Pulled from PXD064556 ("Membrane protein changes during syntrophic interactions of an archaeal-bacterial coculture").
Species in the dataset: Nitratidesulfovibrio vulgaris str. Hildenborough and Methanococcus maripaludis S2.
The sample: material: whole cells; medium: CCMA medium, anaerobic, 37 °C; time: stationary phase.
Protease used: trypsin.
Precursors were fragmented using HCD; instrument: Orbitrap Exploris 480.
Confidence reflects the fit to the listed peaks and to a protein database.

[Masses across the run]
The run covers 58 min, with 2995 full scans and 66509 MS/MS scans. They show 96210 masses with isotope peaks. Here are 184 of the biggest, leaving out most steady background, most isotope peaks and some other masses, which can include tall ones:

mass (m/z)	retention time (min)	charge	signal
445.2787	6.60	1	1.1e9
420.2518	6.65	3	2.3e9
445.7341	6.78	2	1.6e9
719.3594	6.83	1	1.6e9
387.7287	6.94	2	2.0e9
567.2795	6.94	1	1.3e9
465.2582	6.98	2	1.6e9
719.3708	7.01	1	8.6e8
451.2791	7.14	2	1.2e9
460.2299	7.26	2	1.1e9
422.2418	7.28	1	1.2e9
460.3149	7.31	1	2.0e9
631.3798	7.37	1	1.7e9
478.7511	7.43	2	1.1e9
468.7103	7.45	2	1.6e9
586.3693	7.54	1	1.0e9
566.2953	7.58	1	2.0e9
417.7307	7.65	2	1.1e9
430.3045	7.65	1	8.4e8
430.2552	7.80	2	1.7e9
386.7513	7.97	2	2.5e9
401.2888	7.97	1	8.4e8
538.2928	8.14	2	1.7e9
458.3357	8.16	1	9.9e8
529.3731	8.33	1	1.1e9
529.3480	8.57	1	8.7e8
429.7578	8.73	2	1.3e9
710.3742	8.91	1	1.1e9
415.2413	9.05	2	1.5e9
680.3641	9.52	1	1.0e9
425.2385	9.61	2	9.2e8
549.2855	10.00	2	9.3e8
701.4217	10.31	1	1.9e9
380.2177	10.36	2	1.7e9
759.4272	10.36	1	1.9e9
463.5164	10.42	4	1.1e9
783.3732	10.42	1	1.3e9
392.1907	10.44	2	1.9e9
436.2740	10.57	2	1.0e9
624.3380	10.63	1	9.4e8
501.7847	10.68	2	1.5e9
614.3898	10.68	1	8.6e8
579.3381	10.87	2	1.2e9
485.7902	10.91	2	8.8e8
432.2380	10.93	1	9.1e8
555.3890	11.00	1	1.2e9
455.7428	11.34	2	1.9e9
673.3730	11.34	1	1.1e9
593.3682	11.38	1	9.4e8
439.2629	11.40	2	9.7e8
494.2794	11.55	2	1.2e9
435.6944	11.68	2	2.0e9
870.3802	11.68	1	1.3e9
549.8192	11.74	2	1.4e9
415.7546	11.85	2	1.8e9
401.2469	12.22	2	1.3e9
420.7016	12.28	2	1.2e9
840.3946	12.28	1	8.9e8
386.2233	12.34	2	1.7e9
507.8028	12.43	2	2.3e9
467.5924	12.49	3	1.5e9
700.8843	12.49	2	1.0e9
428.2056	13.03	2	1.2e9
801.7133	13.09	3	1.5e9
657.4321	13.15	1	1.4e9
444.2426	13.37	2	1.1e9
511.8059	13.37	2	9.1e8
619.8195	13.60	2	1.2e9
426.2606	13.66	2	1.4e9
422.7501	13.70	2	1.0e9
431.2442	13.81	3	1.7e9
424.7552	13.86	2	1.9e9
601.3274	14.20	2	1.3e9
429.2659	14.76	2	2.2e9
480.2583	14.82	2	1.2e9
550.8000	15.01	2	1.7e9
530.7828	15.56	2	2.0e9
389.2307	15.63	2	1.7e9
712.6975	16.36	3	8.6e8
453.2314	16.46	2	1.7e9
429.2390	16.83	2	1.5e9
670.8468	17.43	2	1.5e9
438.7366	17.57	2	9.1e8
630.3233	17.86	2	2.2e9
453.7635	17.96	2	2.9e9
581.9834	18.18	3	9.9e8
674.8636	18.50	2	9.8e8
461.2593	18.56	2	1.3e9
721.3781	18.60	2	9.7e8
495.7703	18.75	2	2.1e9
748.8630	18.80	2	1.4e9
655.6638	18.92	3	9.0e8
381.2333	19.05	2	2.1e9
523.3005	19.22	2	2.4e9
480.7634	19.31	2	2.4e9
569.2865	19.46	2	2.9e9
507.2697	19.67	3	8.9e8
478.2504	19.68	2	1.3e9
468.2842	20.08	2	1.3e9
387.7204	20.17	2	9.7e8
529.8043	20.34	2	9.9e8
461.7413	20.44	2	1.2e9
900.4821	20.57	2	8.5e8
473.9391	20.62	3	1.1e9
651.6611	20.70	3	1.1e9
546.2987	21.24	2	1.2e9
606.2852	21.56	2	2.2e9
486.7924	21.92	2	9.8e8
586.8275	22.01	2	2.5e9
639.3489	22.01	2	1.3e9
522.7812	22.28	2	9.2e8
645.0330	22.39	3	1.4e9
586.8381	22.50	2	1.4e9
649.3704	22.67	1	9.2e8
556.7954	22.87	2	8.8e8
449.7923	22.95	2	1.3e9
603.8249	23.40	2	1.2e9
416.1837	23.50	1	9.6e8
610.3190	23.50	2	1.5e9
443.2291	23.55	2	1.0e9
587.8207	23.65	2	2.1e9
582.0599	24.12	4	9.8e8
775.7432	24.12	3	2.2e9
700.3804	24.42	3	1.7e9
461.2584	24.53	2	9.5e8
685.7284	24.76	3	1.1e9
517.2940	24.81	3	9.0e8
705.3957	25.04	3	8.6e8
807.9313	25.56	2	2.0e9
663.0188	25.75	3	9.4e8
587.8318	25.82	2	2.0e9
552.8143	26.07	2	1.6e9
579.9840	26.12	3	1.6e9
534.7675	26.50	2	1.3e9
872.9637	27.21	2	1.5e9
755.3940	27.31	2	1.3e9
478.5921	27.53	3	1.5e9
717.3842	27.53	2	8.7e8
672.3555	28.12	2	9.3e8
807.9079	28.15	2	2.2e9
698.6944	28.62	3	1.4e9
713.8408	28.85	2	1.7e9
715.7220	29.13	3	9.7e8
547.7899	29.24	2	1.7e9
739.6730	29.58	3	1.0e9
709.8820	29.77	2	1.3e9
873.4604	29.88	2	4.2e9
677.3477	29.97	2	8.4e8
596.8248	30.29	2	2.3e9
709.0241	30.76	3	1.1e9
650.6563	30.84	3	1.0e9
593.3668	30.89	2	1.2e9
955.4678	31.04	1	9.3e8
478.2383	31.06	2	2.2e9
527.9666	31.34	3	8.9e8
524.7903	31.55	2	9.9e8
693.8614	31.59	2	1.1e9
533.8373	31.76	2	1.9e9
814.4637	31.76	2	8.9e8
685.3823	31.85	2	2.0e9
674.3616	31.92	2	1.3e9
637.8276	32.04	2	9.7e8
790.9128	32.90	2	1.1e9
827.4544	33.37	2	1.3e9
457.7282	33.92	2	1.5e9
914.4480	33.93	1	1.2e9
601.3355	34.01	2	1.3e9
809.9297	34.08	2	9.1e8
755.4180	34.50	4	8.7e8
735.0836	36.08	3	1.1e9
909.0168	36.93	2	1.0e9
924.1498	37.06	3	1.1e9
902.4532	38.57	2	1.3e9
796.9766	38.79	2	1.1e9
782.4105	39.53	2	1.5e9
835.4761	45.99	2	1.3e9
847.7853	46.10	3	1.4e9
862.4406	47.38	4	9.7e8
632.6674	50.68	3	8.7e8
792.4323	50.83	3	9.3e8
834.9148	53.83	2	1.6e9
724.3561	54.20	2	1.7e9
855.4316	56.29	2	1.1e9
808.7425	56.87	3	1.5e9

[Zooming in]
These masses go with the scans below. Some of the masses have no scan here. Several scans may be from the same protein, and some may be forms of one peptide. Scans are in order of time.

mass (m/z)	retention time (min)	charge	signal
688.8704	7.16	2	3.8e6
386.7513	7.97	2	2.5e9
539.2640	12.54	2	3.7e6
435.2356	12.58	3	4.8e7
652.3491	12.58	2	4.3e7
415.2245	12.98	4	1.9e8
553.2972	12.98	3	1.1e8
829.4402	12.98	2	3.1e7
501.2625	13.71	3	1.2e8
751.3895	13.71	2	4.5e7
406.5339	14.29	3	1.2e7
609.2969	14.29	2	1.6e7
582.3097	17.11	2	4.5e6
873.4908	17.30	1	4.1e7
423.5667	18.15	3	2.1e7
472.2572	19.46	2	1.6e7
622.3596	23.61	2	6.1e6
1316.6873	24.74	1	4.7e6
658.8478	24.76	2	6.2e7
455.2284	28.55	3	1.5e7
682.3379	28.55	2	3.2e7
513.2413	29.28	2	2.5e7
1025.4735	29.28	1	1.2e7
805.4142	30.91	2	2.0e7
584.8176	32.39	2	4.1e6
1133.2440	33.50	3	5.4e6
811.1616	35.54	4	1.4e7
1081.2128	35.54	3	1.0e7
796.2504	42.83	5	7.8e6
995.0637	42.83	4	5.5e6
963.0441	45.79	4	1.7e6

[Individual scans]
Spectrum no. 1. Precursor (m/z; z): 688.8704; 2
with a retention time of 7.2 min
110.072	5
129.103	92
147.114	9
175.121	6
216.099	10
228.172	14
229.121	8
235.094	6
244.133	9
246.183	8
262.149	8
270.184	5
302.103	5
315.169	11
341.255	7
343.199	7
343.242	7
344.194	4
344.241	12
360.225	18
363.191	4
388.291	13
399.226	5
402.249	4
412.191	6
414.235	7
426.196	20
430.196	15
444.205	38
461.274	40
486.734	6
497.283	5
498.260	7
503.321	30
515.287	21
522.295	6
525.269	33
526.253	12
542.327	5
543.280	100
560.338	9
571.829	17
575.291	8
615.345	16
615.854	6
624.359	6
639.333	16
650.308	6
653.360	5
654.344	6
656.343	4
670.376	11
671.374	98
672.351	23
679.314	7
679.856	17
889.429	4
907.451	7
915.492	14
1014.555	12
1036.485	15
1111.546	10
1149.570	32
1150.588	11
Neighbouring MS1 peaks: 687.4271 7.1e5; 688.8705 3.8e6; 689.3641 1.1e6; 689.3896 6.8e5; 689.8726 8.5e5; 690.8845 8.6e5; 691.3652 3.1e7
Possible identities:
- VKIEKETGEKSE	99%
Protein: Small-conductance mechanosensitive channel (MMP0534, Q6LZT9, Methanococcus maripaludis)
Annotated peaks:
- b2, 228.172
- y2, 235.094
- b3, 341.255
- y3, 363.191
- b10++, 571.829
- y10++, 575.291
- b11++, 615.345
- y11++, 639.333
- y6, 650.308
- prec-H2O++, 679.856
- y8-H2O, 889.429
- y8, 907.451
- b9, 1014.555
- y9, 1036.485
- y10, 1149.570

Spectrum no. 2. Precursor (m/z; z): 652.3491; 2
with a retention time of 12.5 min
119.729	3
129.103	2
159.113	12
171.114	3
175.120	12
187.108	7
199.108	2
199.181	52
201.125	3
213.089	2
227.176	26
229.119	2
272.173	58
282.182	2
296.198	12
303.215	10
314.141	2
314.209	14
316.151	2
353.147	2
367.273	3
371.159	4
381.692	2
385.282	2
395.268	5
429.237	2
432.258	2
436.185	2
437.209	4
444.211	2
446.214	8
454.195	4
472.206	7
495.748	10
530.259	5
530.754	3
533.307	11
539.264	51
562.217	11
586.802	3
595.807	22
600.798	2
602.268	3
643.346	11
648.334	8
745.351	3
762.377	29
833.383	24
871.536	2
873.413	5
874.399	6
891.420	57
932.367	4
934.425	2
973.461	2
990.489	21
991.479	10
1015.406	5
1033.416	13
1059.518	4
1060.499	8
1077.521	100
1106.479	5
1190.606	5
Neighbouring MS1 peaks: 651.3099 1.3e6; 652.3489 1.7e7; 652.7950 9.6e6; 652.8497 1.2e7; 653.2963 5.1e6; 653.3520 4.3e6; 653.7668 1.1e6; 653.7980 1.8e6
Possible identities:
- LLSVENDTEKR	99%
Protein: Aminotransferase, DegT/DnrJ/EryC1/StrS family (DVU_0075, Q72FY8, Nitratidesulfovibrio vulgaris)
Annotated peaks:
- internal SV-CO, 159.113
- y1, 175.120
- internal SV, 187.108
- a2, 199.181
- internal LS, 201.125
- b2, 227.176
- internal VE, 229.119
- b3-H2O, 296.198
- y2, 303.215
- b3, 314.209
- internal SVE, 316.151
- y6++, 381.692
- b4-H2O, 395.268
- internal LSVE, 429.237
- y3, 432.258
- y7-H2O++, 437.209
- y7++, 446.214
- y8++, 495.748
- y9-H2O++, 530.259
- y9-NH3++, 530.754
- y4, 533.307
- y9++, 539.264
- y10-H2O++, 586.802
- y10++, 595.807
- prec-H2O++, 643.346
- y5, 648.334
- y6-NH3, 745.351
- y6, 762.377
- y7-H2O, 873.413
- y7-NH3, 874.399
- y7, 891.420
- y8-NH3, 973.461
- y8, 990.489
- y9-H2O, 1059.518
- y9-NH3, 1060.499
- y9, 1077.521
- y10, 1190.606
Another precursor seems to contribute: TPDGTPYEGDPR/2 at m/z 652.79, with b2 199.108, y2 272.173, b4 371.159, b5 472.206, y7 833.383, y8 934.425, b10 1033.416, y10 1106.479

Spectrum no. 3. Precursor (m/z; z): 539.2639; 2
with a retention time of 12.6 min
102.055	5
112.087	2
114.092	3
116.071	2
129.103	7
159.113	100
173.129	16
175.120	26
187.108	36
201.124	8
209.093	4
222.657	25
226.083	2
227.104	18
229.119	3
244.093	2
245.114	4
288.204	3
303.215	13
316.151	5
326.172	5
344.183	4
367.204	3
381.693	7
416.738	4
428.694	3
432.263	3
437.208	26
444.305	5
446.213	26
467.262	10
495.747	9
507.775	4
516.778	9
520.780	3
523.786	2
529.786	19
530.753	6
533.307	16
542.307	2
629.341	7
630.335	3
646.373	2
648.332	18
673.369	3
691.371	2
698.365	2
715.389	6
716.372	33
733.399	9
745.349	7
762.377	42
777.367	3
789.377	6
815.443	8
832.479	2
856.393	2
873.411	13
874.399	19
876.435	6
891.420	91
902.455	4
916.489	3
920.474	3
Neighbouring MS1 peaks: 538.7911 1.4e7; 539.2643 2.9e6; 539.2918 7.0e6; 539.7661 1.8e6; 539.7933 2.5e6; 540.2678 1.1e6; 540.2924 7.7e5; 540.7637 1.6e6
Compared with scan 2, the neutral mass is about 226.17 Da lighter. Shared peaks include scan 2's y3, y4, y5, y6, y6++, y7, y7++ and y8++.
Possible identities:
- SVENDTEKR	99%
Protein: Aminotransferase, DegT/DnrJ/EryC1/StrS family (DVU_0075, Q72FY8, Nitratidesulfovibrio vulgaris)
Annotated peaks:
- imm(E), 102.055
- imm(R-NH3), 112.087
- a2, 159.113
- y1, 175.120
- b2, 187.108
- internal VE-CO, 201.124
- internal EN-H2O, 226.083
- internal VE, 229.119
- internal EN, 244.093
- y2, 303.215
- b3, 316.151
- y6++, 381.693
- y3, 432.263
- y7-H2O++, 437.208
- y7++, 446.213
- y8++, 495.747
- prec-NH3++, 530.753
- y4, 533.307
- y5, 648.332
- y6-NH3, 745.349
- y6, 762.377
- y7-H2O, 873.411
- y7-NH3, 874.399
- y7, 891.420

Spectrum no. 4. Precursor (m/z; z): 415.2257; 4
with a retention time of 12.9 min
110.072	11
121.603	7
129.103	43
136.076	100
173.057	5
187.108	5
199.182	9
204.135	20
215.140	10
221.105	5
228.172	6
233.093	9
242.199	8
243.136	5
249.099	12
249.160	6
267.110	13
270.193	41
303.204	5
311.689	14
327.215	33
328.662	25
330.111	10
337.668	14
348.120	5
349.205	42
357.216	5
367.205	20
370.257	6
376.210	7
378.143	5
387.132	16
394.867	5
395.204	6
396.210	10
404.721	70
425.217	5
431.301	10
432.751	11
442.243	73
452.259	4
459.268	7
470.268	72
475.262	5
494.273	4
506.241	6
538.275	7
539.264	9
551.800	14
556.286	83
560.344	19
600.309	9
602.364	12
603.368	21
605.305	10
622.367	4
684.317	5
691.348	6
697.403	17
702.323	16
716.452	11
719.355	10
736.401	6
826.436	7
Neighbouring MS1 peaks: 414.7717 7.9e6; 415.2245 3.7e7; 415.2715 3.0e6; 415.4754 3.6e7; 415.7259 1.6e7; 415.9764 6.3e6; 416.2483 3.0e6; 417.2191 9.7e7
Possible identities:
- RLGDNYLEHEKVKG	99%
Protein: Menaquinone reductase, iron-sulfur cluster-binding subunit (qrcC, Q72E85, Nitratidesulfovibrio vulgaris)
Annotated peaks:
- imm(H), 110.072
- imm(Y), 136.076
- internal GD, 173.057
- y2-NH3, 187.108
- y2, 204.135
- internal LE-CO, 215.140
- internal KV, 228.172
- a2, 242.199
- internal LE, 243.136
- internal EH-H2O, 249.099
- internal EH, 267.110
- b2, 270.193
- y3, 303.204
- b3, 327.215
- y6++, 349.205
- internal EKV, 357.216
- internal HEK, 395.204
- y7-H2O++, 404.721
- b4-NH3, 425.217
- y4, 431.301
- b4, 442.243
- y8++, 470.268
- internal HEKV, 494.273
- b5-H2O, 538.275
- b5-NH3, 539.264
- y9++, 551.800
- b5, 556.286
- y5, 560.344
- y10-NH3++, 600.309
- y6, 697.403
- b6-NH3, 702.323
- b6, 719.355

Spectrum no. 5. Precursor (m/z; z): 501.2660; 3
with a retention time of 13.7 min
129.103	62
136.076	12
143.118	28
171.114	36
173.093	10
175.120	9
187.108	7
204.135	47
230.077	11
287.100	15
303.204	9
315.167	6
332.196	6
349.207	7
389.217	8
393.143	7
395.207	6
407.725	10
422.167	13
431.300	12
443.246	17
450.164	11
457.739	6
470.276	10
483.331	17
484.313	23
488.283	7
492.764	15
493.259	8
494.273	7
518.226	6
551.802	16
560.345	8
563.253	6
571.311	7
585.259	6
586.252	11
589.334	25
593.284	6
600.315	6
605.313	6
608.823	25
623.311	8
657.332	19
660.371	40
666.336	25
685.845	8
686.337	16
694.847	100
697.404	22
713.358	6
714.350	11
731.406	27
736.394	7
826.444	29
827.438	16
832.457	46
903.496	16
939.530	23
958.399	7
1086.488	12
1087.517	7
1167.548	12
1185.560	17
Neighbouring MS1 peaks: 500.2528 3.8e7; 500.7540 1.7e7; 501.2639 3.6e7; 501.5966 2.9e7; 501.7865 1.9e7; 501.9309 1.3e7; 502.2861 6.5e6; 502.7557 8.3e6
Relative to scan 4, this peptide measures about 156.10 Da lighter. The peaks in common include scan 4's y2, y3, y4, y5, y6, y6++ and y9++. Moved by the same mass: scan 4's b3 to 171.114 (b2 here), b6 to 563.253 (b5 here).
Possible identities:
- LGDNYLEHEKVKG	90%
Protein: Menaquinone reductase, iron-sulfur cluster-binding subunit (qrcC, Q72E85, Nitratidesulfovibrio vulgaris)
Annotated peaks:
- imm(Y), 136.076
- a2, 143.118
- b2, 171.114
- y2-NH3, 187.108
- y2, 204.135
- internal DN, 230.077
- internal GDN, 287.100
- y3, 303.204
- y6++, 349.207
- internal DNY, 393.143
- internal HEK, 395.207
- y4, 431.300
- internal GDNY, 450.164
- internal HEKV, 494.273
- y9++, 551.802
- y5, 560.345
- b5, 563.253
- y10-NH3++, 600.315
- y10++, 608.823
- y11-H2O++, 657.332
- y11++, 666.336
- y12-H2O++, 685.845
- y12-NH3++, 686.337
- y12++, 694.847
- y6, 697.404
- y7, 826.444
- y8, 939.530

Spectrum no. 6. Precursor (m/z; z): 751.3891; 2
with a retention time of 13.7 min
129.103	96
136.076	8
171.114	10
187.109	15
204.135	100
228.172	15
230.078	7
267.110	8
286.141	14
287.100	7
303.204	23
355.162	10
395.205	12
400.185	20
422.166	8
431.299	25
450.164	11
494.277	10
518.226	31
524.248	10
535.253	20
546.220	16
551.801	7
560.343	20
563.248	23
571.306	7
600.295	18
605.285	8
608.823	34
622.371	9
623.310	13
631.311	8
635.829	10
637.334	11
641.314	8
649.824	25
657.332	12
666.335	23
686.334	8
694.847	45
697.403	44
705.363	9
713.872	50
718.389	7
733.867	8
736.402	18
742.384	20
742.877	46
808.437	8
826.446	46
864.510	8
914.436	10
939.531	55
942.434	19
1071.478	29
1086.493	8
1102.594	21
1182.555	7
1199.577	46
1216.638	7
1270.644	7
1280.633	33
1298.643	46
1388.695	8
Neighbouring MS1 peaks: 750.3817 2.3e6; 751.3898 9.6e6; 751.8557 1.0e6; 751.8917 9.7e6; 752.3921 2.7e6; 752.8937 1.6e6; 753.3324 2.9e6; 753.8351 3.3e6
The same neutral mass as scan 5, at another charge and at about the same time. Recurring here: scan 5's y5, y6, y7, y8, y9++, y10++, y11++ and y12++.
Possible identities:
- LGDNYLEHEKVKG	99%
Protein: Menaquinone reductase, iron-sulfur cluster-binding subunit (qrcC, Q72E85, Nitratidesulfovibrio vulgaris)
Annotated peaks:
- imm(Y), 136.076
- b2, 171.114
- y2-NH3, 187.109
- y2, 204.135
- internal KV, 228.172
- internal DN, 230.078
- internal EH, 267.110
- b3, 286.141
- internal GDN, 287.100
- y3, 303.204
- internal HEK, 395.205
- b4, 400.185
- y4, 431.299
- internal GDNY, 450.164
- internal HEKV, 494.277
- internal EHEK, 524.248
- a5, 535.253
- b5-NH3, 546.220
- y9++, 551.801
- y5, 560.343
- b5, 563.248
- b10++, 600.295
- y10++, 608.823
- b11-NH3++, 641.314
- b11++, 649.824
- y11-H2O++, 657.332
- y11++, 666.335
- y12-NH3++, 686.334
- y12++, 694.847
- y6, 697.403
- b12-NH3++, 705.363
- b12++, 713.872
- prec-H2O++, 742.384
- prec-NH3++, 742.877
- y7-H2O, 808.437
- y7, 826.446
- a8, 914.436
- y8, 939.531
- b8, 942.434
- b9, 1071.478
- y9, 1102.594
- b10-NH3, 1182.555
- b10, 1199.577
- y10, 1216.638
- a11, 1270.644
- b11-H2O, 1280.633
- b11, 1298.643
- y12, 1388.695

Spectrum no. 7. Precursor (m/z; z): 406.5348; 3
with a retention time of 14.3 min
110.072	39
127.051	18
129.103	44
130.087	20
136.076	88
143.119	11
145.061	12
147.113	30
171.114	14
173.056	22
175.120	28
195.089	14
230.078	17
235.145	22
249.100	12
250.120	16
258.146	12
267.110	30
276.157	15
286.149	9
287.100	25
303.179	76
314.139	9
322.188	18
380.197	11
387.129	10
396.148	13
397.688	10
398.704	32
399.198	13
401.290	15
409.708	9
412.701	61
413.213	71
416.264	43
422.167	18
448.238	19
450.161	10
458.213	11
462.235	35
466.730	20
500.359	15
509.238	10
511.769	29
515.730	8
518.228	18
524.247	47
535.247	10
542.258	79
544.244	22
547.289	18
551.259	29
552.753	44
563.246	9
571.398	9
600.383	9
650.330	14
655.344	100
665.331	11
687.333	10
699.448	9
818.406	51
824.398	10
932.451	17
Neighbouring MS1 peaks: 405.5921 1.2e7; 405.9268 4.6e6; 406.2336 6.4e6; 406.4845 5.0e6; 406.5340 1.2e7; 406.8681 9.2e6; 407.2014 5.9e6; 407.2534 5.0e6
Against scan 6, this peptide measures about 284.18 Da lighter. Recurring here: scan 6's b2 and b5. Shifted by that mass: scan 6's y4 to 147.113 (y1 here), y5 to 276.157 (y2 here), y6 to 413.213 (y3 here), y7 to 542.258 (y4 here), y8 to 655.344 (y5 here).
Possible identities:
- LGDNYLEHEK	99%
Protein: Menaquinone reductase, iron-sulfur cluster-binding subunit (qrcC, Q72E85, Nitratidesulfovibrio vulgaris)
Annotated peaks:
- imm(H), 110.072
- y1-H2O, 129.103
- y1-NH3, 130.087
- imm(Y), 136.076
- a2, 143.119
- internal GD-CO, 145.061
- y1, 147.113
- b2, 171.114
- internal GD, 173.056
- internal DN, 230.078
- internal EH-H2O, 249.100
- a3, 258.146
- internal EH, 267.110
- y2, 276.157
- internal GDN, 287.100
- internal LEH, 380.197
- y6++, 409.708
- y3, 413.213
- internal GDNY, 450.161
- y7-NH3++, 458.213
- y7++, 466.730
- internal LEHE, 509.238
- y8-NH3++, 515.730
- y8++, 524.247
- y4, 542.258
- y9-NH3++, 544.244
- y9++, 552.753
- b5, 563.246
- y5, 655.344
- y6, 818.406
- y7, 932.451
Another precursor seems to contribute: GHHLAGNHVVAIIGAR/4 at m/z 406.23, with y1 175.120, b2 195.089, y3 303.179, y4 416.264, y6 600.383, b7 687.333, b8 824.398

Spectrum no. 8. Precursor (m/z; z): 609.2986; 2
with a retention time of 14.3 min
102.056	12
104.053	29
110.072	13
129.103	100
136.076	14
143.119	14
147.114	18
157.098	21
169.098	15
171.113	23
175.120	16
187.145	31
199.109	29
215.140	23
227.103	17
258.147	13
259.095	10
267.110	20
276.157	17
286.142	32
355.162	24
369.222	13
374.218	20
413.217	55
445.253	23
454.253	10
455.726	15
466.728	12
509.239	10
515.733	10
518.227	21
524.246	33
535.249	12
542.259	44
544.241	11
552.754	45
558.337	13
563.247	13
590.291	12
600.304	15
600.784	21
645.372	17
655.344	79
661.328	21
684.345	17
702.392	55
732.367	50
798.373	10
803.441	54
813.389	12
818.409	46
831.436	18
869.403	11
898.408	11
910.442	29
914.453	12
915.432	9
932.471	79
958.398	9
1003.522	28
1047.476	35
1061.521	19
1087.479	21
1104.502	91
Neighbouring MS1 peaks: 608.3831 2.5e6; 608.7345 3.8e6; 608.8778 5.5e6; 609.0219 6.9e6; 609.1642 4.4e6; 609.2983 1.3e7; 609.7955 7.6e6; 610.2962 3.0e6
Same neutral mass as scan 7, at another charge and at about the same time. Recurring here: that scan's y2, y3, y4, y5, y6, y7++, y8++ and y9++.
Possible identities:
- LGDNYLEHEK	99%
Protein: Menaquinone reductase, iron-sulfur cluster-binding subunit (qrcC, Q72E85, Nitratidesulfovibrio vulgaris)
Annotated peaks:
- imm(E), 102.056
- imm(H), 110.072
- y1-H2O, 129.103
- imm(Y), 136.076
- a2, 143.119
- y1, 147.114
- b2, 171.113
- a3, 258.147
- internal EH, 267.110
- y2, 276.157
- b3, 286.142
- y3, 413.217
- y7++, 466.728
- internal LEHE, 509.239
- y8-NH3++, 515.733
- y8++, 524.246
- y4, 542.259
- y9-NH3++, 544.241
- y9++, 552.754
- b5, 563.247
- prec-NH3++, 600.784
- y5, 655.344
- y6, 818.409
- y7-NH3, 915.432
- y8, 1047.476
- y9-NH3, 1087.479
- y9, 1104.502
Another precursor seems to contribute: TLATVAATGQER/2 at m/z 609.33, with y1 175.120, b2 215.140, y5 590.291, y6 661.328, y7 732.367, y8 831.436, y10 1003.522

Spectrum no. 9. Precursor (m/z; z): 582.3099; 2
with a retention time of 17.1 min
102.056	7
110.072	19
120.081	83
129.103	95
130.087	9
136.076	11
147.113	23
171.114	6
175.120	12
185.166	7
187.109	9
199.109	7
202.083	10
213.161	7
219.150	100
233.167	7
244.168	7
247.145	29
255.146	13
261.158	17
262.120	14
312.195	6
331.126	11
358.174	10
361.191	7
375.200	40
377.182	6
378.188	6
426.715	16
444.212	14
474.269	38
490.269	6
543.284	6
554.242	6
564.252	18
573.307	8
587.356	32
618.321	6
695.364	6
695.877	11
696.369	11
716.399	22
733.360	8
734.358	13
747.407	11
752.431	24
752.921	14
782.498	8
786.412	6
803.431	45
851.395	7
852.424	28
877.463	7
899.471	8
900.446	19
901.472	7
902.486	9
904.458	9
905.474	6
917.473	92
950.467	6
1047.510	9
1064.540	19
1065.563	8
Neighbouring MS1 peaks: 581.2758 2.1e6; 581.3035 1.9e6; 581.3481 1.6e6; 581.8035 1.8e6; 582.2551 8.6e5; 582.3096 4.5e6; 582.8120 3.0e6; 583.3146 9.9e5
Possible identities:
- VFNSEIVNNK	99%
Protein: Small-conductance mechanosensitive channel (MMP0534, Q6LZT9, Methanococcus maripaludis)
Annotated peaks:
- imm(E), 102.056
- imm(F), 120.081
- y1-H2O, 129.103
- y1-NH3, 130.087
- y1, 147.113
- internal IV-CO, 185.166
- internal NS, 202.083
- internal IV, 213.161
- a2, 219.150
- b2, 247.145
- y2, 261.158
- internal FN, 262.120
- internal NSE, 331.126
- y3-NH3, 358.174
- b3, 361.191
- y3, 375.200
- internal NSEI, 444.212
- y4, 474.269
- prec-H2O++, 573.307
- y5, 587.356
- y6, 716.399
- y7-NH3, 786.412
- y7, 803.431
- y8-H2O, 899.471
- y8-NH3, 900.446
- y8, 917.473
- y9-NH3, 1047.510
- y9, 1064.540

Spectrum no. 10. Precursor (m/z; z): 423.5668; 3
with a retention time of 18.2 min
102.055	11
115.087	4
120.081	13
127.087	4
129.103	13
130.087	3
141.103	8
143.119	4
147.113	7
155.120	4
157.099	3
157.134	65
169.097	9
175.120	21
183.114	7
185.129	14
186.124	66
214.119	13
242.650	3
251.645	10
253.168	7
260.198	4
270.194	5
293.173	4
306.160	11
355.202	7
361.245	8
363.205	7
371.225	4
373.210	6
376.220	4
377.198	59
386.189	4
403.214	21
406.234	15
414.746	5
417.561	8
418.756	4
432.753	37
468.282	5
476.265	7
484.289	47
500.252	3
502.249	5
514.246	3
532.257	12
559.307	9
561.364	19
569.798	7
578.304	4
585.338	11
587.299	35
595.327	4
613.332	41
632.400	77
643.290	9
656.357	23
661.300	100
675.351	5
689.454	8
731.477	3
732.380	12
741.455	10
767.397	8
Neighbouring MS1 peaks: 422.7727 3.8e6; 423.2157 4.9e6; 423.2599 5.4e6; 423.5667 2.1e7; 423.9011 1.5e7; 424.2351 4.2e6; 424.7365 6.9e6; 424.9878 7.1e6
Possible identities: no reliable match

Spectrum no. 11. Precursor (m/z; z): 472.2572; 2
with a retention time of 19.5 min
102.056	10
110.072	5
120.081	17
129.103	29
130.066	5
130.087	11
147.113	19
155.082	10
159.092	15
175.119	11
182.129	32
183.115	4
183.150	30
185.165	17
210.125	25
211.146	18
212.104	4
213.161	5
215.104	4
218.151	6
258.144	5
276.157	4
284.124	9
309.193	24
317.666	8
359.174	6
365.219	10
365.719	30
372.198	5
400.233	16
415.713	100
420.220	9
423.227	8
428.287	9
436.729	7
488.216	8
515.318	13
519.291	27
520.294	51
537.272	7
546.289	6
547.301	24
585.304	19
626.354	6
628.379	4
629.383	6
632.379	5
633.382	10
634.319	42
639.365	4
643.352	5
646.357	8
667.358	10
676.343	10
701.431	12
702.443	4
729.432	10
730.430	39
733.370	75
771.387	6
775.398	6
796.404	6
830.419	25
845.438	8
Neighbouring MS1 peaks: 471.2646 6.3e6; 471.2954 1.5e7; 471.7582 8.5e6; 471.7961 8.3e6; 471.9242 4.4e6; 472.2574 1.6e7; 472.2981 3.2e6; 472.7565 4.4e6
Possible identities:
- LPGEFGPAR	99%
Protein: Aminotransferase, DegT/DnrJ/EryC1/StrS family (DVU_0075, Q72FY8, Nitratidesulfovibrio vulgaris)
Annotated peaks:
- imm(E), 102.056
- imm(F), 120.081
- y1, 175.119
- a2, 183.150
- b2, 211.146
- internal PGE, 284.124
- y4, 400.233
- y8++, 415.713
- internal PGEFG, 488.216
- y5, 547.301
- y6, 676.343
- y7, 733.370
- y8, 830.419

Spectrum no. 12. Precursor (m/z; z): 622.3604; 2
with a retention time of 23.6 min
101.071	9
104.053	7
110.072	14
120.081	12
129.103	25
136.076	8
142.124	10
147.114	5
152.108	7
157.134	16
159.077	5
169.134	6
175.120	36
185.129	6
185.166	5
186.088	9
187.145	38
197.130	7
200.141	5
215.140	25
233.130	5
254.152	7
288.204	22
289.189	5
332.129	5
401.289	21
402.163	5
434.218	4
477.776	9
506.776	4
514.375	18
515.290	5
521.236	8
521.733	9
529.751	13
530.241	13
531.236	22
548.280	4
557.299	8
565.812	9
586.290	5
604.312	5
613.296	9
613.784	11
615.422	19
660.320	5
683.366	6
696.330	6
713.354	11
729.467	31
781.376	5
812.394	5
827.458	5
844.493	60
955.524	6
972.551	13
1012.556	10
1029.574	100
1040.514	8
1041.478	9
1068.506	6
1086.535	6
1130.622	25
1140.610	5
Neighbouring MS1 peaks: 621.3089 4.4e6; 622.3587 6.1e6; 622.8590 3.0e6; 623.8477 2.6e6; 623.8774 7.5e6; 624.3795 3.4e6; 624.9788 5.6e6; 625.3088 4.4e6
Possible identities:
- LTGQDNTLILR	99%
Protein: Pyruvate formate-lyase activating enzyme, putative (DVU_2271, Q729S8, Nitratidesulfovibrio vulgaris)
Annotated peaks:
- imm(Q), 101.071
- internal TG, 159.077
- y1, 175.120
- internal GQ, 186.088
- a2, 187.145
- b2-H2O, 197.130
- b2, 215.140
- b3-H2O, 254.152
- y2, 288.204
- y3, 401.289
- internal TGQD, 402.163
- y8-H2O++, 477.776
- y9-NH3++, 506.776
- y4, 514.375
- y9++, 515.290
- y10-NH3++, 557.299
- y10++, 565.812
- y5, 615.422
- y6, 729.467
- y7, 844.493
- y8-NH3, 955.524
- y8, 972.551
- y9-NH3, 1012.556
- y9, 1029.574
- y10, 1130.622

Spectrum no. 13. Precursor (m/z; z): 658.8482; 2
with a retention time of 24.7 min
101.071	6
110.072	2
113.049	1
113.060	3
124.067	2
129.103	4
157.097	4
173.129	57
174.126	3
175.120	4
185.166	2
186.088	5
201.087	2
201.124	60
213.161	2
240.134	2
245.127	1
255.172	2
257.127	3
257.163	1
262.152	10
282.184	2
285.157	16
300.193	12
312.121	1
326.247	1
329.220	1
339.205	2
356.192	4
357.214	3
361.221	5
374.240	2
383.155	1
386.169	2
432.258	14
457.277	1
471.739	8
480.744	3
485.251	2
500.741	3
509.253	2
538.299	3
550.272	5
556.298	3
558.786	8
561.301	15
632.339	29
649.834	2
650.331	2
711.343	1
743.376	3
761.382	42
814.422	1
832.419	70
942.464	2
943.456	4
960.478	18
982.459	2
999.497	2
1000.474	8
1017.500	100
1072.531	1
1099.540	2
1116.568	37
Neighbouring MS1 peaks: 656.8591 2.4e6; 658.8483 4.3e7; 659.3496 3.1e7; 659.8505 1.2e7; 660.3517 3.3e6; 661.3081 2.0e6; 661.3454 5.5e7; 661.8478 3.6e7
Possible identities:
- SIVGQAEAEAVSR	99%
Protein: Aminotransferase, DegT/DnrJ/EryC1/StrS family (DVU_0075, Q72FY8, Nitratidesulfovibrio vulgaris)
Annotated peaks:
- imm(Q), 101.071
- internal VG-CO, 129.103
- internal VG, 157.097
- a2, 173.129
- y1, 175.120
- internal IV-CO, 185.166
- internal GQ, 186.088
- internal AE, 201.087
- b2, 201.124
- internal IV, 213.161
- y2-NH3, 245.127
- internal GQA, 257.127
- y2, 262.152
- b3-H2O, 282.184
- internal VGQ, 285.157
- b3, 300.193
- a4, 329.220
- b4-H2O, 339.205
- internal VGQA, 356.192
- b4, 357.214
- y3, 361.221
- internal GQAE, 386.169
- y4, 432.258
- y9-H2O++, 471.739
- y9++, 480.744
- y10-NH3++, 500.741
- y10++, 509.253
- b6-H2O, 538.299
- y11-NH3++, 550.272
- y11++, 558.786
- y5, 561.301
- y6, 632.339
- prec-NH3++, 650.331
- y7-H2O, 743.376
- y7, 761.382
- y8, 832.419
- y9-H2O, 942.464
- y9-NH3, 943.456
- y9, 960.478
- y10-H2O, 999.497
- y10-NH3, 1000.474
- y10, 1017.500
- y11-NH3, 1099.540
- y11, 1116.568

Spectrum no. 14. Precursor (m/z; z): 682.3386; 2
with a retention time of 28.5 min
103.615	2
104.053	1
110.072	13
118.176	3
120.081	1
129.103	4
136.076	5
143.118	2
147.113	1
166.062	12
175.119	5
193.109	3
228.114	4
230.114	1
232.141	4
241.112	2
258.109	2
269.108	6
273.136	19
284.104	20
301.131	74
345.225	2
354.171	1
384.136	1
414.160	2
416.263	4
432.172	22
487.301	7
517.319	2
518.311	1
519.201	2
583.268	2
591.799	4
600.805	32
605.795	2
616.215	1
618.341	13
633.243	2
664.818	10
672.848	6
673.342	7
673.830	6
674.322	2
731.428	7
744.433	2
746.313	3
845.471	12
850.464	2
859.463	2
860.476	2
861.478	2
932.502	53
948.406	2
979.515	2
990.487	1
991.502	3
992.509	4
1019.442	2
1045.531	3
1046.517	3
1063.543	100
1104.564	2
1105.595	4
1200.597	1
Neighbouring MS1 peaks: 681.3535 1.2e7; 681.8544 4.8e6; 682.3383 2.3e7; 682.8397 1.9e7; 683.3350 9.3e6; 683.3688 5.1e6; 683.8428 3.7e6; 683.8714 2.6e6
Possible identities:
- YHMSNLMAAIGR	99%
Protein: Aminotransferase, DegT/DnrJ/EryC1/StrS family (DVU_0075, Q72FY8, Nitratidesulfovibrio vulgaris)
Annotated peaks:
- imm(M), 104.053
- imm(H), 110.072
- imm(Y), 136.076
- y1, 175.119
- y2, 232.141
- internal HM-CO, 241.112
- internal HM, 269.108
- a2, 273.136
- b2, 301.131
- y3, 345.225
- b3-H2O, 414.160
- y4, 416.263
- b3, 432.172
- y5, 487.301
- b4, 519.201
- y11-H2O++, 591.799
- y11++, 600.805
- b5-NH3, 616.215
- y6, 618.341
- b5, 633.243
- y7, 731.428
- y8, 845.471
- y9, 932.502
- b8, 948.406
- b9, 1019.442
- y10-H2O, 1045.531
- y10-NH3, 1046.517
- y10, 1063.543
- y11, 1200.597

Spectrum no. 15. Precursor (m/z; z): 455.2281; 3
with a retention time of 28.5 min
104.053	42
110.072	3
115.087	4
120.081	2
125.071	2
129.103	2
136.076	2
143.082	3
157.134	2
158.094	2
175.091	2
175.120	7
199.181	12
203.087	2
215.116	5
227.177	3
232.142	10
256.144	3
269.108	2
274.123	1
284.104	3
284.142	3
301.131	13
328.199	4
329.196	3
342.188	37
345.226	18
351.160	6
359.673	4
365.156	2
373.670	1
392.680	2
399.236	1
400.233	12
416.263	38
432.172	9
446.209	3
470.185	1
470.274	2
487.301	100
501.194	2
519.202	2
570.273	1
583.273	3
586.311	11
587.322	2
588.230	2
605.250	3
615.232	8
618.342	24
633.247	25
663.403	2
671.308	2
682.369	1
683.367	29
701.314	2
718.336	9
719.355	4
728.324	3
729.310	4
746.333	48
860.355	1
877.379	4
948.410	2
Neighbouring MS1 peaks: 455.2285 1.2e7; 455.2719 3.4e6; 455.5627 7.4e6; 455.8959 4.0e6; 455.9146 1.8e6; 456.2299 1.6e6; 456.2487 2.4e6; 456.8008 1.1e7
The same neutral mass as scan 14, at another charge and at about the same time. The peaks in common include scan 14's b5, b8, y1, y2, y3, y4, y5 and y6.
Possible identities:
- YHMSNLMAAIGR	99%
Protein: Aminotransferase, DegT/DnrJ/EryC1/StrS family (DVU_0075, Q72FY8, Nitratidesulfovibrio vulgaris)
Annotated peaks:
- imm(M), 104.053
- imm(H), 110.072
- internal AA-CO, 115.087
- imm(Y), 136.076
- internal AA, 143.082
- y1-NH3, 158.094
- internal MA-CO, 175.091
- y1, 175.120
- internal MA, 203.087
- y2-NH3, 215.116
- y2, 232.142
- internal HM, 269.108
- internal MAA, 274.123
- b2, 301.131
- y3-NH3, 328.199
- y3, 345.226
- b6-NH3++, 365.156
- b6++, 373.670
- y4-NH3, 399.236
- y4, 416.263
- b3, 432.172
- internal MSNL, 446.209
- internal HMSN, 470.185
- y5-NH3, 470.274
- y5, 487.301
- b4-H2O, 501.194
- b4, 519.202
- a5, 605.250
- b5-H2O, 615.232
- y6, 618.342
- b5, 633.247
- a6, 718.336
- b6-H2O, 728.324
- b6-NH3, 729.310
- b6, 746.333
- b7-NH3, 860.355
- b7, 877.379
- b8, 948.410
Another precursor seems to contribute: LLPWAGPR/2 at m/z 455.27, with b2 227.177, y3 329.196, y4 400.233, y5 586.311, y6 683.367

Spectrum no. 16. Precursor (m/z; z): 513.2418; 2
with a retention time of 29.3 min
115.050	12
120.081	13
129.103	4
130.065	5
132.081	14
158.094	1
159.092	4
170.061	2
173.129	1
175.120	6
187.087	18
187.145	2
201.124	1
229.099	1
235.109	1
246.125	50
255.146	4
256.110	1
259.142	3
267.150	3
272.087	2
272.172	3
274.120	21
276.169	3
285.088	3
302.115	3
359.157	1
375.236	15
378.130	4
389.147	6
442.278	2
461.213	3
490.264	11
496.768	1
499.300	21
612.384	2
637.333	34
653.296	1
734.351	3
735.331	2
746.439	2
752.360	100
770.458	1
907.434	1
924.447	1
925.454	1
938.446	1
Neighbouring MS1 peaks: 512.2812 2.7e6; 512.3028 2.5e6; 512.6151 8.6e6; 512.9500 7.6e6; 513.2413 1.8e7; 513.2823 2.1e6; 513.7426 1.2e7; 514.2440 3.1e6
Possible identities:
- SWDFDVTR	99%
Protein: Aminotransferase, DegT/DnrJ/EryC1/StrS family (DVU_0075, Q72FY8, Nitratidesulfovibrio vulgaris)
Annotated peaks:
- imm(F), 120.081
- y1-NH3, 158.094
- imm(W), 159.092
- internal VT-CO, 173.129
- y1, 175.120
- internal VT, 201.124
- a2, 246.125
- b2-H2O, 256.110
- y2-NH3, 259.142
- b2, 274.120
- y2, 276.169
- internal WD, 302.115
- y3, 375.236
- internal DFD, 378.130
- b3, 389.147
- y7-NH3++, 461.213
- y4, 490.264
- y5, 637.333
- y6-H2O, 734.351
- y6-NH3, 735.331
- y6, 752.360
- y7, 938.446
Another precursor seems to contribute: FFDKDLGTIGGIPR/3 at m/z 512.61, with y2 272.172, y4 442.278, y5 499.300, y6 612.384, b5 653.296, y8 770.458, b8 924.447

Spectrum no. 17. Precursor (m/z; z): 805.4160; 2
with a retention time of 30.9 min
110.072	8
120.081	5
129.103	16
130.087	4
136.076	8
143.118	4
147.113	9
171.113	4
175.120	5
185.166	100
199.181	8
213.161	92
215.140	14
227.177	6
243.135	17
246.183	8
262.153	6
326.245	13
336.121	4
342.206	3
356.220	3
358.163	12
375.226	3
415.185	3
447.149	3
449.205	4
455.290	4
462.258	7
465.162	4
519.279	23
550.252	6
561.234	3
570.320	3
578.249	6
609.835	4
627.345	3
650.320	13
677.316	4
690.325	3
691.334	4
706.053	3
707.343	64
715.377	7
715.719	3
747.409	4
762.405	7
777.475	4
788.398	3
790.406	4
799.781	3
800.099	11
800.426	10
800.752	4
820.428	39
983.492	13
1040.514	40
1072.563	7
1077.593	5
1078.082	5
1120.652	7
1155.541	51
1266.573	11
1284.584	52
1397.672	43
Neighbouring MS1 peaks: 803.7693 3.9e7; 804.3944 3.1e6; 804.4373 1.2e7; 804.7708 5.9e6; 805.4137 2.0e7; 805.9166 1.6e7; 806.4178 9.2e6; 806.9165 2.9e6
Possible identities:
- VIIEDGYLGMGSEVK	99%
Protein: Aminotransferase, DegT/DnrJ/EryC1/StrS family (DVU_0075, Q72FY8, Nitratidesulfovibrio vulgaris)
Annotated peaks:
- y1-H2O, 129.103
- y1-NH3, 130.087
- imm(Y), 136.076
- internal LG-CO, 143.118
- y1, 147.113
- internal LG, 171.113
- a2, 185.166
- internal II-CO, 199.181
- b2, 213.161
- internal IE-CO, 215.140
- internal II, 227.177
- internal IE, 243.135
- y2, 246.183
- b3, 326.245
- internal DGY, 336.121
- internal IIE, 356.220
- internal IED, 358.163
- y3, 375.226
- internal IEDG, 415.185
- internal DGYL, 449.205
- b4, 455.290
- y4, 462.258
- internal EDGY, 465.162
- y5, 519.279
- b5, 570.320
- y6, 650.320
- y7, 707.343
- a7, 762.405
- b7, 790.406
- y8, 820.428
- y9, 983.492
- y10, 1040.514
- y11, 1155.541
- y12-H2O, 1266.573
- y12, 1284.584
- y13, 1397.672

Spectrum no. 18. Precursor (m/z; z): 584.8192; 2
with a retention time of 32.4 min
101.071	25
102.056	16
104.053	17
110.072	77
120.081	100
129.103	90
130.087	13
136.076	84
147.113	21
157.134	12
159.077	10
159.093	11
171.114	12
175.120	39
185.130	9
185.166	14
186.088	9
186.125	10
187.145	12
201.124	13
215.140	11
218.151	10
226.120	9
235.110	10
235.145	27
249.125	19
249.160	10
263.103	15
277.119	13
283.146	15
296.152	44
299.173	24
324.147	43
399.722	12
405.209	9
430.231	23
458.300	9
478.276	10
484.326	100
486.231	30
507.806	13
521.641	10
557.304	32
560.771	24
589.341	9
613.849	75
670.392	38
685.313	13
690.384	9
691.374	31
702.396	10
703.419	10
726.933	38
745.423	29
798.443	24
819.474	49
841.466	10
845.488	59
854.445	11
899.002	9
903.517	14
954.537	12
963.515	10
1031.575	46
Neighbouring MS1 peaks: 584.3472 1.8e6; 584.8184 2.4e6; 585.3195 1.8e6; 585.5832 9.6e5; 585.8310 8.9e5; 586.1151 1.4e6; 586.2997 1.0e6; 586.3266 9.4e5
Possible identities: no reliable match

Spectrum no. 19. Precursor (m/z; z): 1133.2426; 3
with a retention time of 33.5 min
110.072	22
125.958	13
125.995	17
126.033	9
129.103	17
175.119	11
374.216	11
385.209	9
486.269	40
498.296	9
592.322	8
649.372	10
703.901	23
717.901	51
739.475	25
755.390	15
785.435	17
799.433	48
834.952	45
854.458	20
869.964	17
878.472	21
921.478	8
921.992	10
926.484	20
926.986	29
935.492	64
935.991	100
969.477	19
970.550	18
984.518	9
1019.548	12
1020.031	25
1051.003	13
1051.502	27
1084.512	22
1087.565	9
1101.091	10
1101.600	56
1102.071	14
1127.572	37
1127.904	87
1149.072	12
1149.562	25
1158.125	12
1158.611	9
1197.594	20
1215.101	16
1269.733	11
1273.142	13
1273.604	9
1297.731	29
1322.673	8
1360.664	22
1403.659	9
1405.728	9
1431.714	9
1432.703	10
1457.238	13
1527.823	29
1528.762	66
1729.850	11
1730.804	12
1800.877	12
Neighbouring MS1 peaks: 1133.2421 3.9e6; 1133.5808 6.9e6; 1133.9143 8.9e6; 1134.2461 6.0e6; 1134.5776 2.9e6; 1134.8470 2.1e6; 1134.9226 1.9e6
Possible identities:
- RLTDKTAAIMPVHYASNPAYLDDVYAFAQR	99%
Protein: Aminotransferase, DegT/DnrJ/EryC1/StrS family (DVU_0075, Q72FY8, Nitratidesulfovibrio vulgaris)
Annotated peaks:
- imm(H), 110.072
- y1, 175.119
- y3, 374.216
- b7-NH3++, 385.209
- b4, 486.269
- y5, 592.322
- b12++, 649.372
- b13++, 717.901
- y6, 755.390
- b14++, 799.433
- b15++, 834.952
- y7, 854.458
- b16-NH3++, 869.964
- b16++, 878.472
- b17-H2O++, 926.484
- b17-NH3++, 926.986
- b17++, 935.492
- b17++ isotope, 935.991
- y8, 969.477
- b19++, 1019.548
- y18++, 1051.003
- y18++ isotope, 1051.502
- y9, 1084.512
- b10, 1101.600
- prec-NH3+++, 1127.572
- prec-NH3+++ isotope, 1127.904
- y20++, 1149.072
- y10, 1197.594
- b22++, 1215.101
- b12, 1297.731
- y11, 1360.664
- y12, 1431.714
- y13, 1528.762
- y15, 1729.850
- y16, 1800.877

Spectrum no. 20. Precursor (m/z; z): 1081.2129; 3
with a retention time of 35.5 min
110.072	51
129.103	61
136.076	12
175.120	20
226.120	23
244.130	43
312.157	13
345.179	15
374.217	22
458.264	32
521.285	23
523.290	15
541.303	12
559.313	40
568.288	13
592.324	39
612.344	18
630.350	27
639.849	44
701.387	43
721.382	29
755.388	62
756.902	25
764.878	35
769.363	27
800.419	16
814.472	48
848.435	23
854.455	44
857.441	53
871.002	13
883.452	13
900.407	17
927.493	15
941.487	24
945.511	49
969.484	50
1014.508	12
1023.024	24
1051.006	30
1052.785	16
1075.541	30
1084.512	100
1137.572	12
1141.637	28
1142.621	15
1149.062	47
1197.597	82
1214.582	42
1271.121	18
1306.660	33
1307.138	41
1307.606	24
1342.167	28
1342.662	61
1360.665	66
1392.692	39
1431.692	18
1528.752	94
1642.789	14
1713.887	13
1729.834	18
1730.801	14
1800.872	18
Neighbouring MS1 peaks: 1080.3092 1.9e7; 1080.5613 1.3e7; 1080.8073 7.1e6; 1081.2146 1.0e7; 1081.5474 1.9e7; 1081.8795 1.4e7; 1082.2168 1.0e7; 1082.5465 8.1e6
Against scan 19, this peptide measures about 156.09 Da lighter. The peaks in common include that scan's y10, y11, y12, y13, y15, y16, y18++ and y20++. Moved by the same mass, divided by the ion's charge: scan 19's b10 to 945.511 (b9 here), b12 to 1141.637 (b11 here), b13++ to 639.849 (b12++ here), b14++ to 721.382 (b13++ here), b15++ to 756.902 (b14++ here).
Possible identities:
- LTDKTAAIMPVHYASNPAYLDDVYAFAQR	99%
Protein: Aminotransferase, DegT/DnrJ/EryC1/StrS family (DVU_0075, Q72FY8, Nitratidesulfovibrio vulgaris)
Annotated peaks:
- imm(H), 110.072
- imm(Y), 136.076
- y1, 175.120
- internal DK, 244.130
- b3-H2O, 312.157
- internal TDK, 345.179
- y3, 374.217
- b4, 458.264
- y4, 521.285
- b5-H2O, 541.303
- b5, 559.313
- internal PVHYA, 568.288
- y5, 592.324
- b6-H2O, 612.344
- b6, 630.350
- b12++, 639.849
- b7, 701.387
- b13++, 721.382
- y6, 755.388
- b14++, 756.902
- y13++, 764.878
- b15++, 800.419
- b8, 814.472
- b16-H2O++, 848.435
- y7, 854.455
- b16++, 857.441
- b9-H2O, 927.493
- b18++, 941.487
- b9, 945.511
- y8, 969.484
- b19-NH3++, 1014.508
- b19++, 1023.024
- y18++, 1051.006
- prec-NH3+++, 1075.541
- y9, 1084.512
- b11, 1141.637
- y20++, 1149.062
- y10, 1197.597
- y21++, 1214.582
- y22++, 1271.121
- y24++, 1342.167
- y11-H2O, 1342.662
- y11, 1360.665
- y25++, 1392.692
- y12, 1431.692
- y13, 1528.752
- y14, 1642.789
- b16, 1713.887
- y15, 1729.834
- y16, 1800.872

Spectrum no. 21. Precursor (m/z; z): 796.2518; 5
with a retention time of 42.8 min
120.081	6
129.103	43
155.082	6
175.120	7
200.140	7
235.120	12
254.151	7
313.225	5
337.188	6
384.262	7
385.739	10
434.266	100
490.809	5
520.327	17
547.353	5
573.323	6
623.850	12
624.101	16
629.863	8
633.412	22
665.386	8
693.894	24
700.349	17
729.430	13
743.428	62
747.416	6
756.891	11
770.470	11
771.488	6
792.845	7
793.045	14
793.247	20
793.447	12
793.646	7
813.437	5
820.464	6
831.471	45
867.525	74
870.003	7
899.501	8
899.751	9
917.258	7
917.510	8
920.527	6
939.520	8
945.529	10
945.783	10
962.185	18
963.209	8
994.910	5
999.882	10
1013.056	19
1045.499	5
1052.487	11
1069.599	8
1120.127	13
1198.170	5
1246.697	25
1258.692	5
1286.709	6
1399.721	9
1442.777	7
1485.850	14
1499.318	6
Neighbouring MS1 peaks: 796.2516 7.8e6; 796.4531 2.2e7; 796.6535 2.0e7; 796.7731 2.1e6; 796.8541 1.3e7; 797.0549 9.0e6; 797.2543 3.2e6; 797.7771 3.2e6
Possible identities:
- KALAAIYREELAGVPGVTLFATRPEDDIIPHIFVVR	99%
Protein: Aminotransferase, DegT/DnrJ/EryC1/StrS family (DVU_0075, Q72FY8, Nitratidesulfovibrio vulgaris)
Annotated peaks:
- imm(F), 120.081
- internal PG, 155.082
- y1, 175.120
- b2, 200.140
- internal PH, 235.120
- internal GVP, 254.151
- b3, 313.225
- b4, 384.262
- y6++, 385.739
- y7++, 434.266
- y8++, 490.809
- y4, 520.327
- y9++, 547.353
- b10++, 573.323
- b11++, 629.863
- y5, 633.412
- b12++, 665.386
- b13++, 693.894
- b14++, 743.428
- y6, 770.470
- prec-NH3^5, 792.845
- prec-NH3^5 isotope, 793.045
- prec-NH3^5 2nd isotope, 793.247
- prec-NH3^5 3rd isotope, 793.447
- b16++, 820.464
- y22+++, 831.471
- y7, 867.525
- b17++, 870.003
- b18++, 920.527
- y16++, 939.520
- b27+++, 962.185
- b28+++, 999.882
- y17++, 1013.056
- y18++, 1069.599
- y19++, 1120.127
- y21++, 1198.170
- y22++, 1246.697
- b27++, 1442.777
- b14, 1485.850
- b28++, 1499.318

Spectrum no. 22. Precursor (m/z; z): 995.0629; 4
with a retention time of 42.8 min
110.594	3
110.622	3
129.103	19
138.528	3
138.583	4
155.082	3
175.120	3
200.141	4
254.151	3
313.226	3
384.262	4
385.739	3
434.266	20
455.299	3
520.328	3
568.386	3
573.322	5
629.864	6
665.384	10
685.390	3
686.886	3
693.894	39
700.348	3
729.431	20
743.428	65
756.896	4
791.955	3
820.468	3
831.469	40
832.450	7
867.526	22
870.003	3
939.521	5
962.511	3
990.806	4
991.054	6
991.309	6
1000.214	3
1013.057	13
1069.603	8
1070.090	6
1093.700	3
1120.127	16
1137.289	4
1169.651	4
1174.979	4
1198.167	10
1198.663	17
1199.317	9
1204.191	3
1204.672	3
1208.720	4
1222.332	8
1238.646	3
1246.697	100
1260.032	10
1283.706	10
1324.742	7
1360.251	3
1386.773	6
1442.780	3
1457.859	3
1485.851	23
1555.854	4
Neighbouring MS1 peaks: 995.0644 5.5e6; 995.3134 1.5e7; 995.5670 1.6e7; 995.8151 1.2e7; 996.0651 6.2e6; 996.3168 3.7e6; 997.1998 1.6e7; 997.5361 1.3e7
The same neutral mass as scan 21, in a different charge state and at about the same time. The peaks in common include scan 21's y7++, y16++, y17++, y18++, y19++, y21++, y22++ and y22+++.
Possible identities:
- KALAAIYREELAGVPGVTLFATRPEDDIIPHIFVVR	99%
Protein: Aminotransferase, DegT/DnrJ/EryC1/StrS family (DVU_0075, Q72FY8, Nitratidesulfovibrio vulgaris)
Annotated peaks:
- internal PG, 155.082
- y1, 175.120
- b2, 200.141
- internal GVP, 254.151
- b3, 313.226
- b4, 384.262
- y6++, 385.739
- y7++, 434.266
- b5, 455.299
- y4, 520.328
- b6, 568.386
- b10++, 573.322
- b11++, 629.864
- b12++, 665.384
- b13-NH3++, 685.390
- b13++, 693.894
- b14++, 743.428
- b15++, 791.955
- b16++, 820.468
- y22+++, 831.469
- y7, 867.526
- b17++, 870.003
- y16++, 939.521
- prec-NH3++++, 990.806
- prec-NH3++++ isotope, 991.054
- prec-NH3++++ 2nd isotope, 991.309
- y17++, 1013.057
- y18++, 1069.603
- y9, 1093.700
- y19++, 1120.127
- y30+++, 1137.289
- y20++, 1169.651
- y31+++, 1174.979
- y21++, 1198.167
- y32+++, 1198.663
- y10, 1208.720
- y33+++, 1222.332
- y22++, 1246.697
- y34+++, 1260.032
- y35+++, 1283.706
- y24++, 1324.742
- y25++, 1360.251
- b13, 1386.773
- b27++, 1442.780
- a14, 1457.859
- b14, 1485.851
- b29++, 1555.854

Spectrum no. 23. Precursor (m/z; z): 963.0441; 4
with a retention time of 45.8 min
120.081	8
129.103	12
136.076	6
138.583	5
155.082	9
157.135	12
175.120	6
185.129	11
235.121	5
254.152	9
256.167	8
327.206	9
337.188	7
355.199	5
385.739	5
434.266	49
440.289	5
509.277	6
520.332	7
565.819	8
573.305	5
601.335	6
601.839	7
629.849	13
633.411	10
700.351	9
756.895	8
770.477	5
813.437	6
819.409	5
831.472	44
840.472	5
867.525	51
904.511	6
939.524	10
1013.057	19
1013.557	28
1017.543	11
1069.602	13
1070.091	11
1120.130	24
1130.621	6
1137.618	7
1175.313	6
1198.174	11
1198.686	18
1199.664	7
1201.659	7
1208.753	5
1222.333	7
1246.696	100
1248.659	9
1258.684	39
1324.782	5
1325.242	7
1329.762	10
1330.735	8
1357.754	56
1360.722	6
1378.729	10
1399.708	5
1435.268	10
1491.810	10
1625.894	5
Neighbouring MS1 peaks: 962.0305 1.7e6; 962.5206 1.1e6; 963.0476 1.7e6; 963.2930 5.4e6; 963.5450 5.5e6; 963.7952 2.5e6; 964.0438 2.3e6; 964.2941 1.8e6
Compared with scan 22, this peptide measures about 128.08 Da lighter. The peaks in common include scan 22's y16++, y17++, y18++, y19++, y21++, y22++, y22+++ and y33+++. Shifted by that mass, divided by the ion's charge: scan 22's b10++ to 509.277 (b9++ here), b11++ to 565.819 (b10++ here), b12++ to 601.335 (b11++ here), b13 to 1258.684 (b12 here), b13++ to 629.849 (b12++ here).
Possible identities:
- ALAAIYREELAGVPGVTLFATRPEDDIIPHIFVVR	99%
Protein: Aminotransferase, DegT/DnrJ/EryC1/StrS family (DVU_0075, Q72FY8, Nitratidesulfovibrio vulgaris)
Annotated peaks:
- imm(F), 120.081
- imm(Y), 136.076
- internal PG, 155.082
- a2, 157.135
- y1, 175.120
- b2, 185.129
- internal PH, 235.121
- internal GVP, 254.152
- b3, 256.167
- b4, 327.206
- internal PGVT, 355.199
- y6++, 385.739
- y7++, 434.266
- b5, 440.289
- b9++, 509.277
- y4, 520.332
- b10++, 565.819
- b11++, 601.335
- b11++ isotope, 601.839
- b12++, 629.849
- y5, 633.411
- y6, 770.477
- y22+++, 831.472
- y7, 867.525
- b18-NH3++, 904.511
- y16++, 939.524
- y17++, 1013.057
- b20-NH3++, 1013.557
- b9, 1017.543
- y18++, 1069.602
- y19++, 1120.130
- b10, 1130.621
- y21++, 1198.174
- y21++ isotope, 1198.686
- b11, 1201.659
- y33+++, 1222.333
- y22++, 1246.696
- b12, 1258.684
- a13, 1329.762
- b13, 1357.754
- b26++, 1378.729
- b27++, 1435.268
- b28++, 1491.810

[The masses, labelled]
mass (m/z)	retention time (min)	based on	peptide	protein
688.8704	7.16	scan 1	VKIEKETGEKSE	Small-conductance mechanosensitive channel (Q6LZT9)
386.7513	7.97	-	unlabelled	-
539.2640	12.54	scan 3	SVENDTEKR	Aminotransferase, DegT/DnrJ/EryC1/StrS family (Q72FY8)
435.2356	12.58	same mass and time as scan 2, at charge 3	LLSVENDTEKR	Aminotransferase, DegT/DnrJ/EryC1/StrS family (Q72FY8)
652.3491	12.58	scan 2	LLSVENDTEKR	Aminotransferase, DegT/DnrJ/EryC1/StrS family (Q72FY8)
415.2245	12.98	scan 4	RLGDNYLEHEKVKG	qrcC
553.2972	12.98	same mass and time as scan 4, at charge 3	RLGDNYLEHEKVKG	qrcC
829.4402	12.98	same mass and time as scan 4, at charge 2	RLGDNYLEHEKVKG	qrcC
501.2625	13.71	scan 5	LGDNYLEHEKVKG	qrcC
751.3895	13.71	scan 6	LGDNYLEHEKVKG	qrcC
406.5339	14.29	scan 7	LGDNYLEHEK	qrcC
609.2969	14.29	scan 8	LGDNYLEHEK	qrcC
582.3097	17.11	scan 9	VFNSEIVNNK	Small-conductance mechanosensitive channel (Q6LZT9)
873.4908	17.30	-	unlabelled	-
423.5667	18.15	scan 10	unlabelled	-
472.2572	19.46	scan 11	LPGEFGPAR	Aminotransferase, DegT/DnrJ/EryC1/StrS family (Q72FY8)
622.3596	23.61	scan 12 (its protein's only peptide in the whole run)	LTGQDNTLILR	Pyruvate formate-lyase activating enzyme, putative (Q729S8) (rests on one peptide)
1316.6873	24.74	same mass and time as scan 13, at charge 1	SIVGQAEAEAVSR	Aminotransferase, DegT/DnrJ/EryC1/StrS family (Q72FY8)
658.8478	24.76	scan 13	SIVGQAEAEAVSR	Aminotransferase, DegT/DnrJ/EryC1/StrS family (Q72FY8)
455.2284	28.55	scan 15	YHMSNLMAAIGR	Aminotransferase, DegT/DnrJ/EryC1/StrS family (Q72FY8)
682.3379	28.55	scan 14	YHMSNLMAAIGR	Aminotransferase, DegT/DnrJ/EryC1/StrS family (Q72FY8)
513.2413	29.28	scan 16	SWDFDVTR	Aminotransferase, DegT/DnrJ/EryC1/StrS family (Q72FY8)
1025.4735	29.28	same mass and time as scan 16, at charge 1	SWDFDVTR	Aminotransferase, DegT/DnrJ/EryC1/StrS family (Q72FY8)
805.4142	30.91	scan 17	VIIEDGYLGMGSEVK	Aminotransferase, DegT/DnrJ/EryC1/StrS family (Q72FY8)
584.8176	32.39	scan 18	unlabelled	-
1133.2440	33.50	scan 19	RLTDKTAAIMPVHYASNPAYLDDVYAFAQR	Aminotransferase, DegT/DnrJ/EryC1/StrS family (Q72FY8)
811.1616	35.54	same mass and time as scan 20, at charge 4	LTDKTAAIMPVHYASNPAYLDDVYAFAQR	Aminotransferase, DegT/DnrJ/EryC1/StrS family (Q72FY8)
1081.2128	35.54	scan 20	LTDKTAAIMPVHYASNPAYLDDVYAFAQR	Aminotransferase, DegT/DnrJ/EryC1/StrS family (Q72FY8)
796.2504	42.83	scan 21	KALAAIYREELAGVPGVTLFATRPEDDIIPHIFVVR	Aminotransferase, DegT/DnrJ/EryC1/StrS family (Q72FY8)
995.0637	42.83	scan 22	KALAAIYREELAGVPGVTLFATRPEDDIIPHIFVVR	Aminotransferase, DegT/DnrJ/EryC1/StrS family (Q72FY8)
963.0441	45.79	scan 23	ALAAIYREELAGVPGVTLFATRPEDDIIPHIFVVR	Aminotransferase, DegT/DnrJ/EryC1/StrS family (Q72FY8)

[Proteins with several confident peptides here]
- Scans 1 and 9: 2 peptides of Small-conductance mechanosensitive channel (MMP0534, Q6LZT9, Methanococcus maripaludis). These scans cover residues 236-245 and 349-360 of its 360 residues.
- Scans 2, 3, 11, 13, 14, 15, 16, 17, 19, 20, 21, 22 and 23: 11 peptides of Aminotransferase, DegT/DnrJ/EryC1/StrS family (DVU_0075, Q72FY8, Nitratidesulfovibrio vulgaris). These scans cover residues 10-37, 119-148, 211-221, 227-234, 239-250 and 256-300 of its 377 residues.
- Scans 4, 5, 6, 7 and 8: 3 peptides of Menaquinone reductase, iron-sulfur cluster-binding subunit (qrcC, Q72E85, Nitratidesulfovibrio vulgaris). These scans cover residues 242-255 of its 255 residues.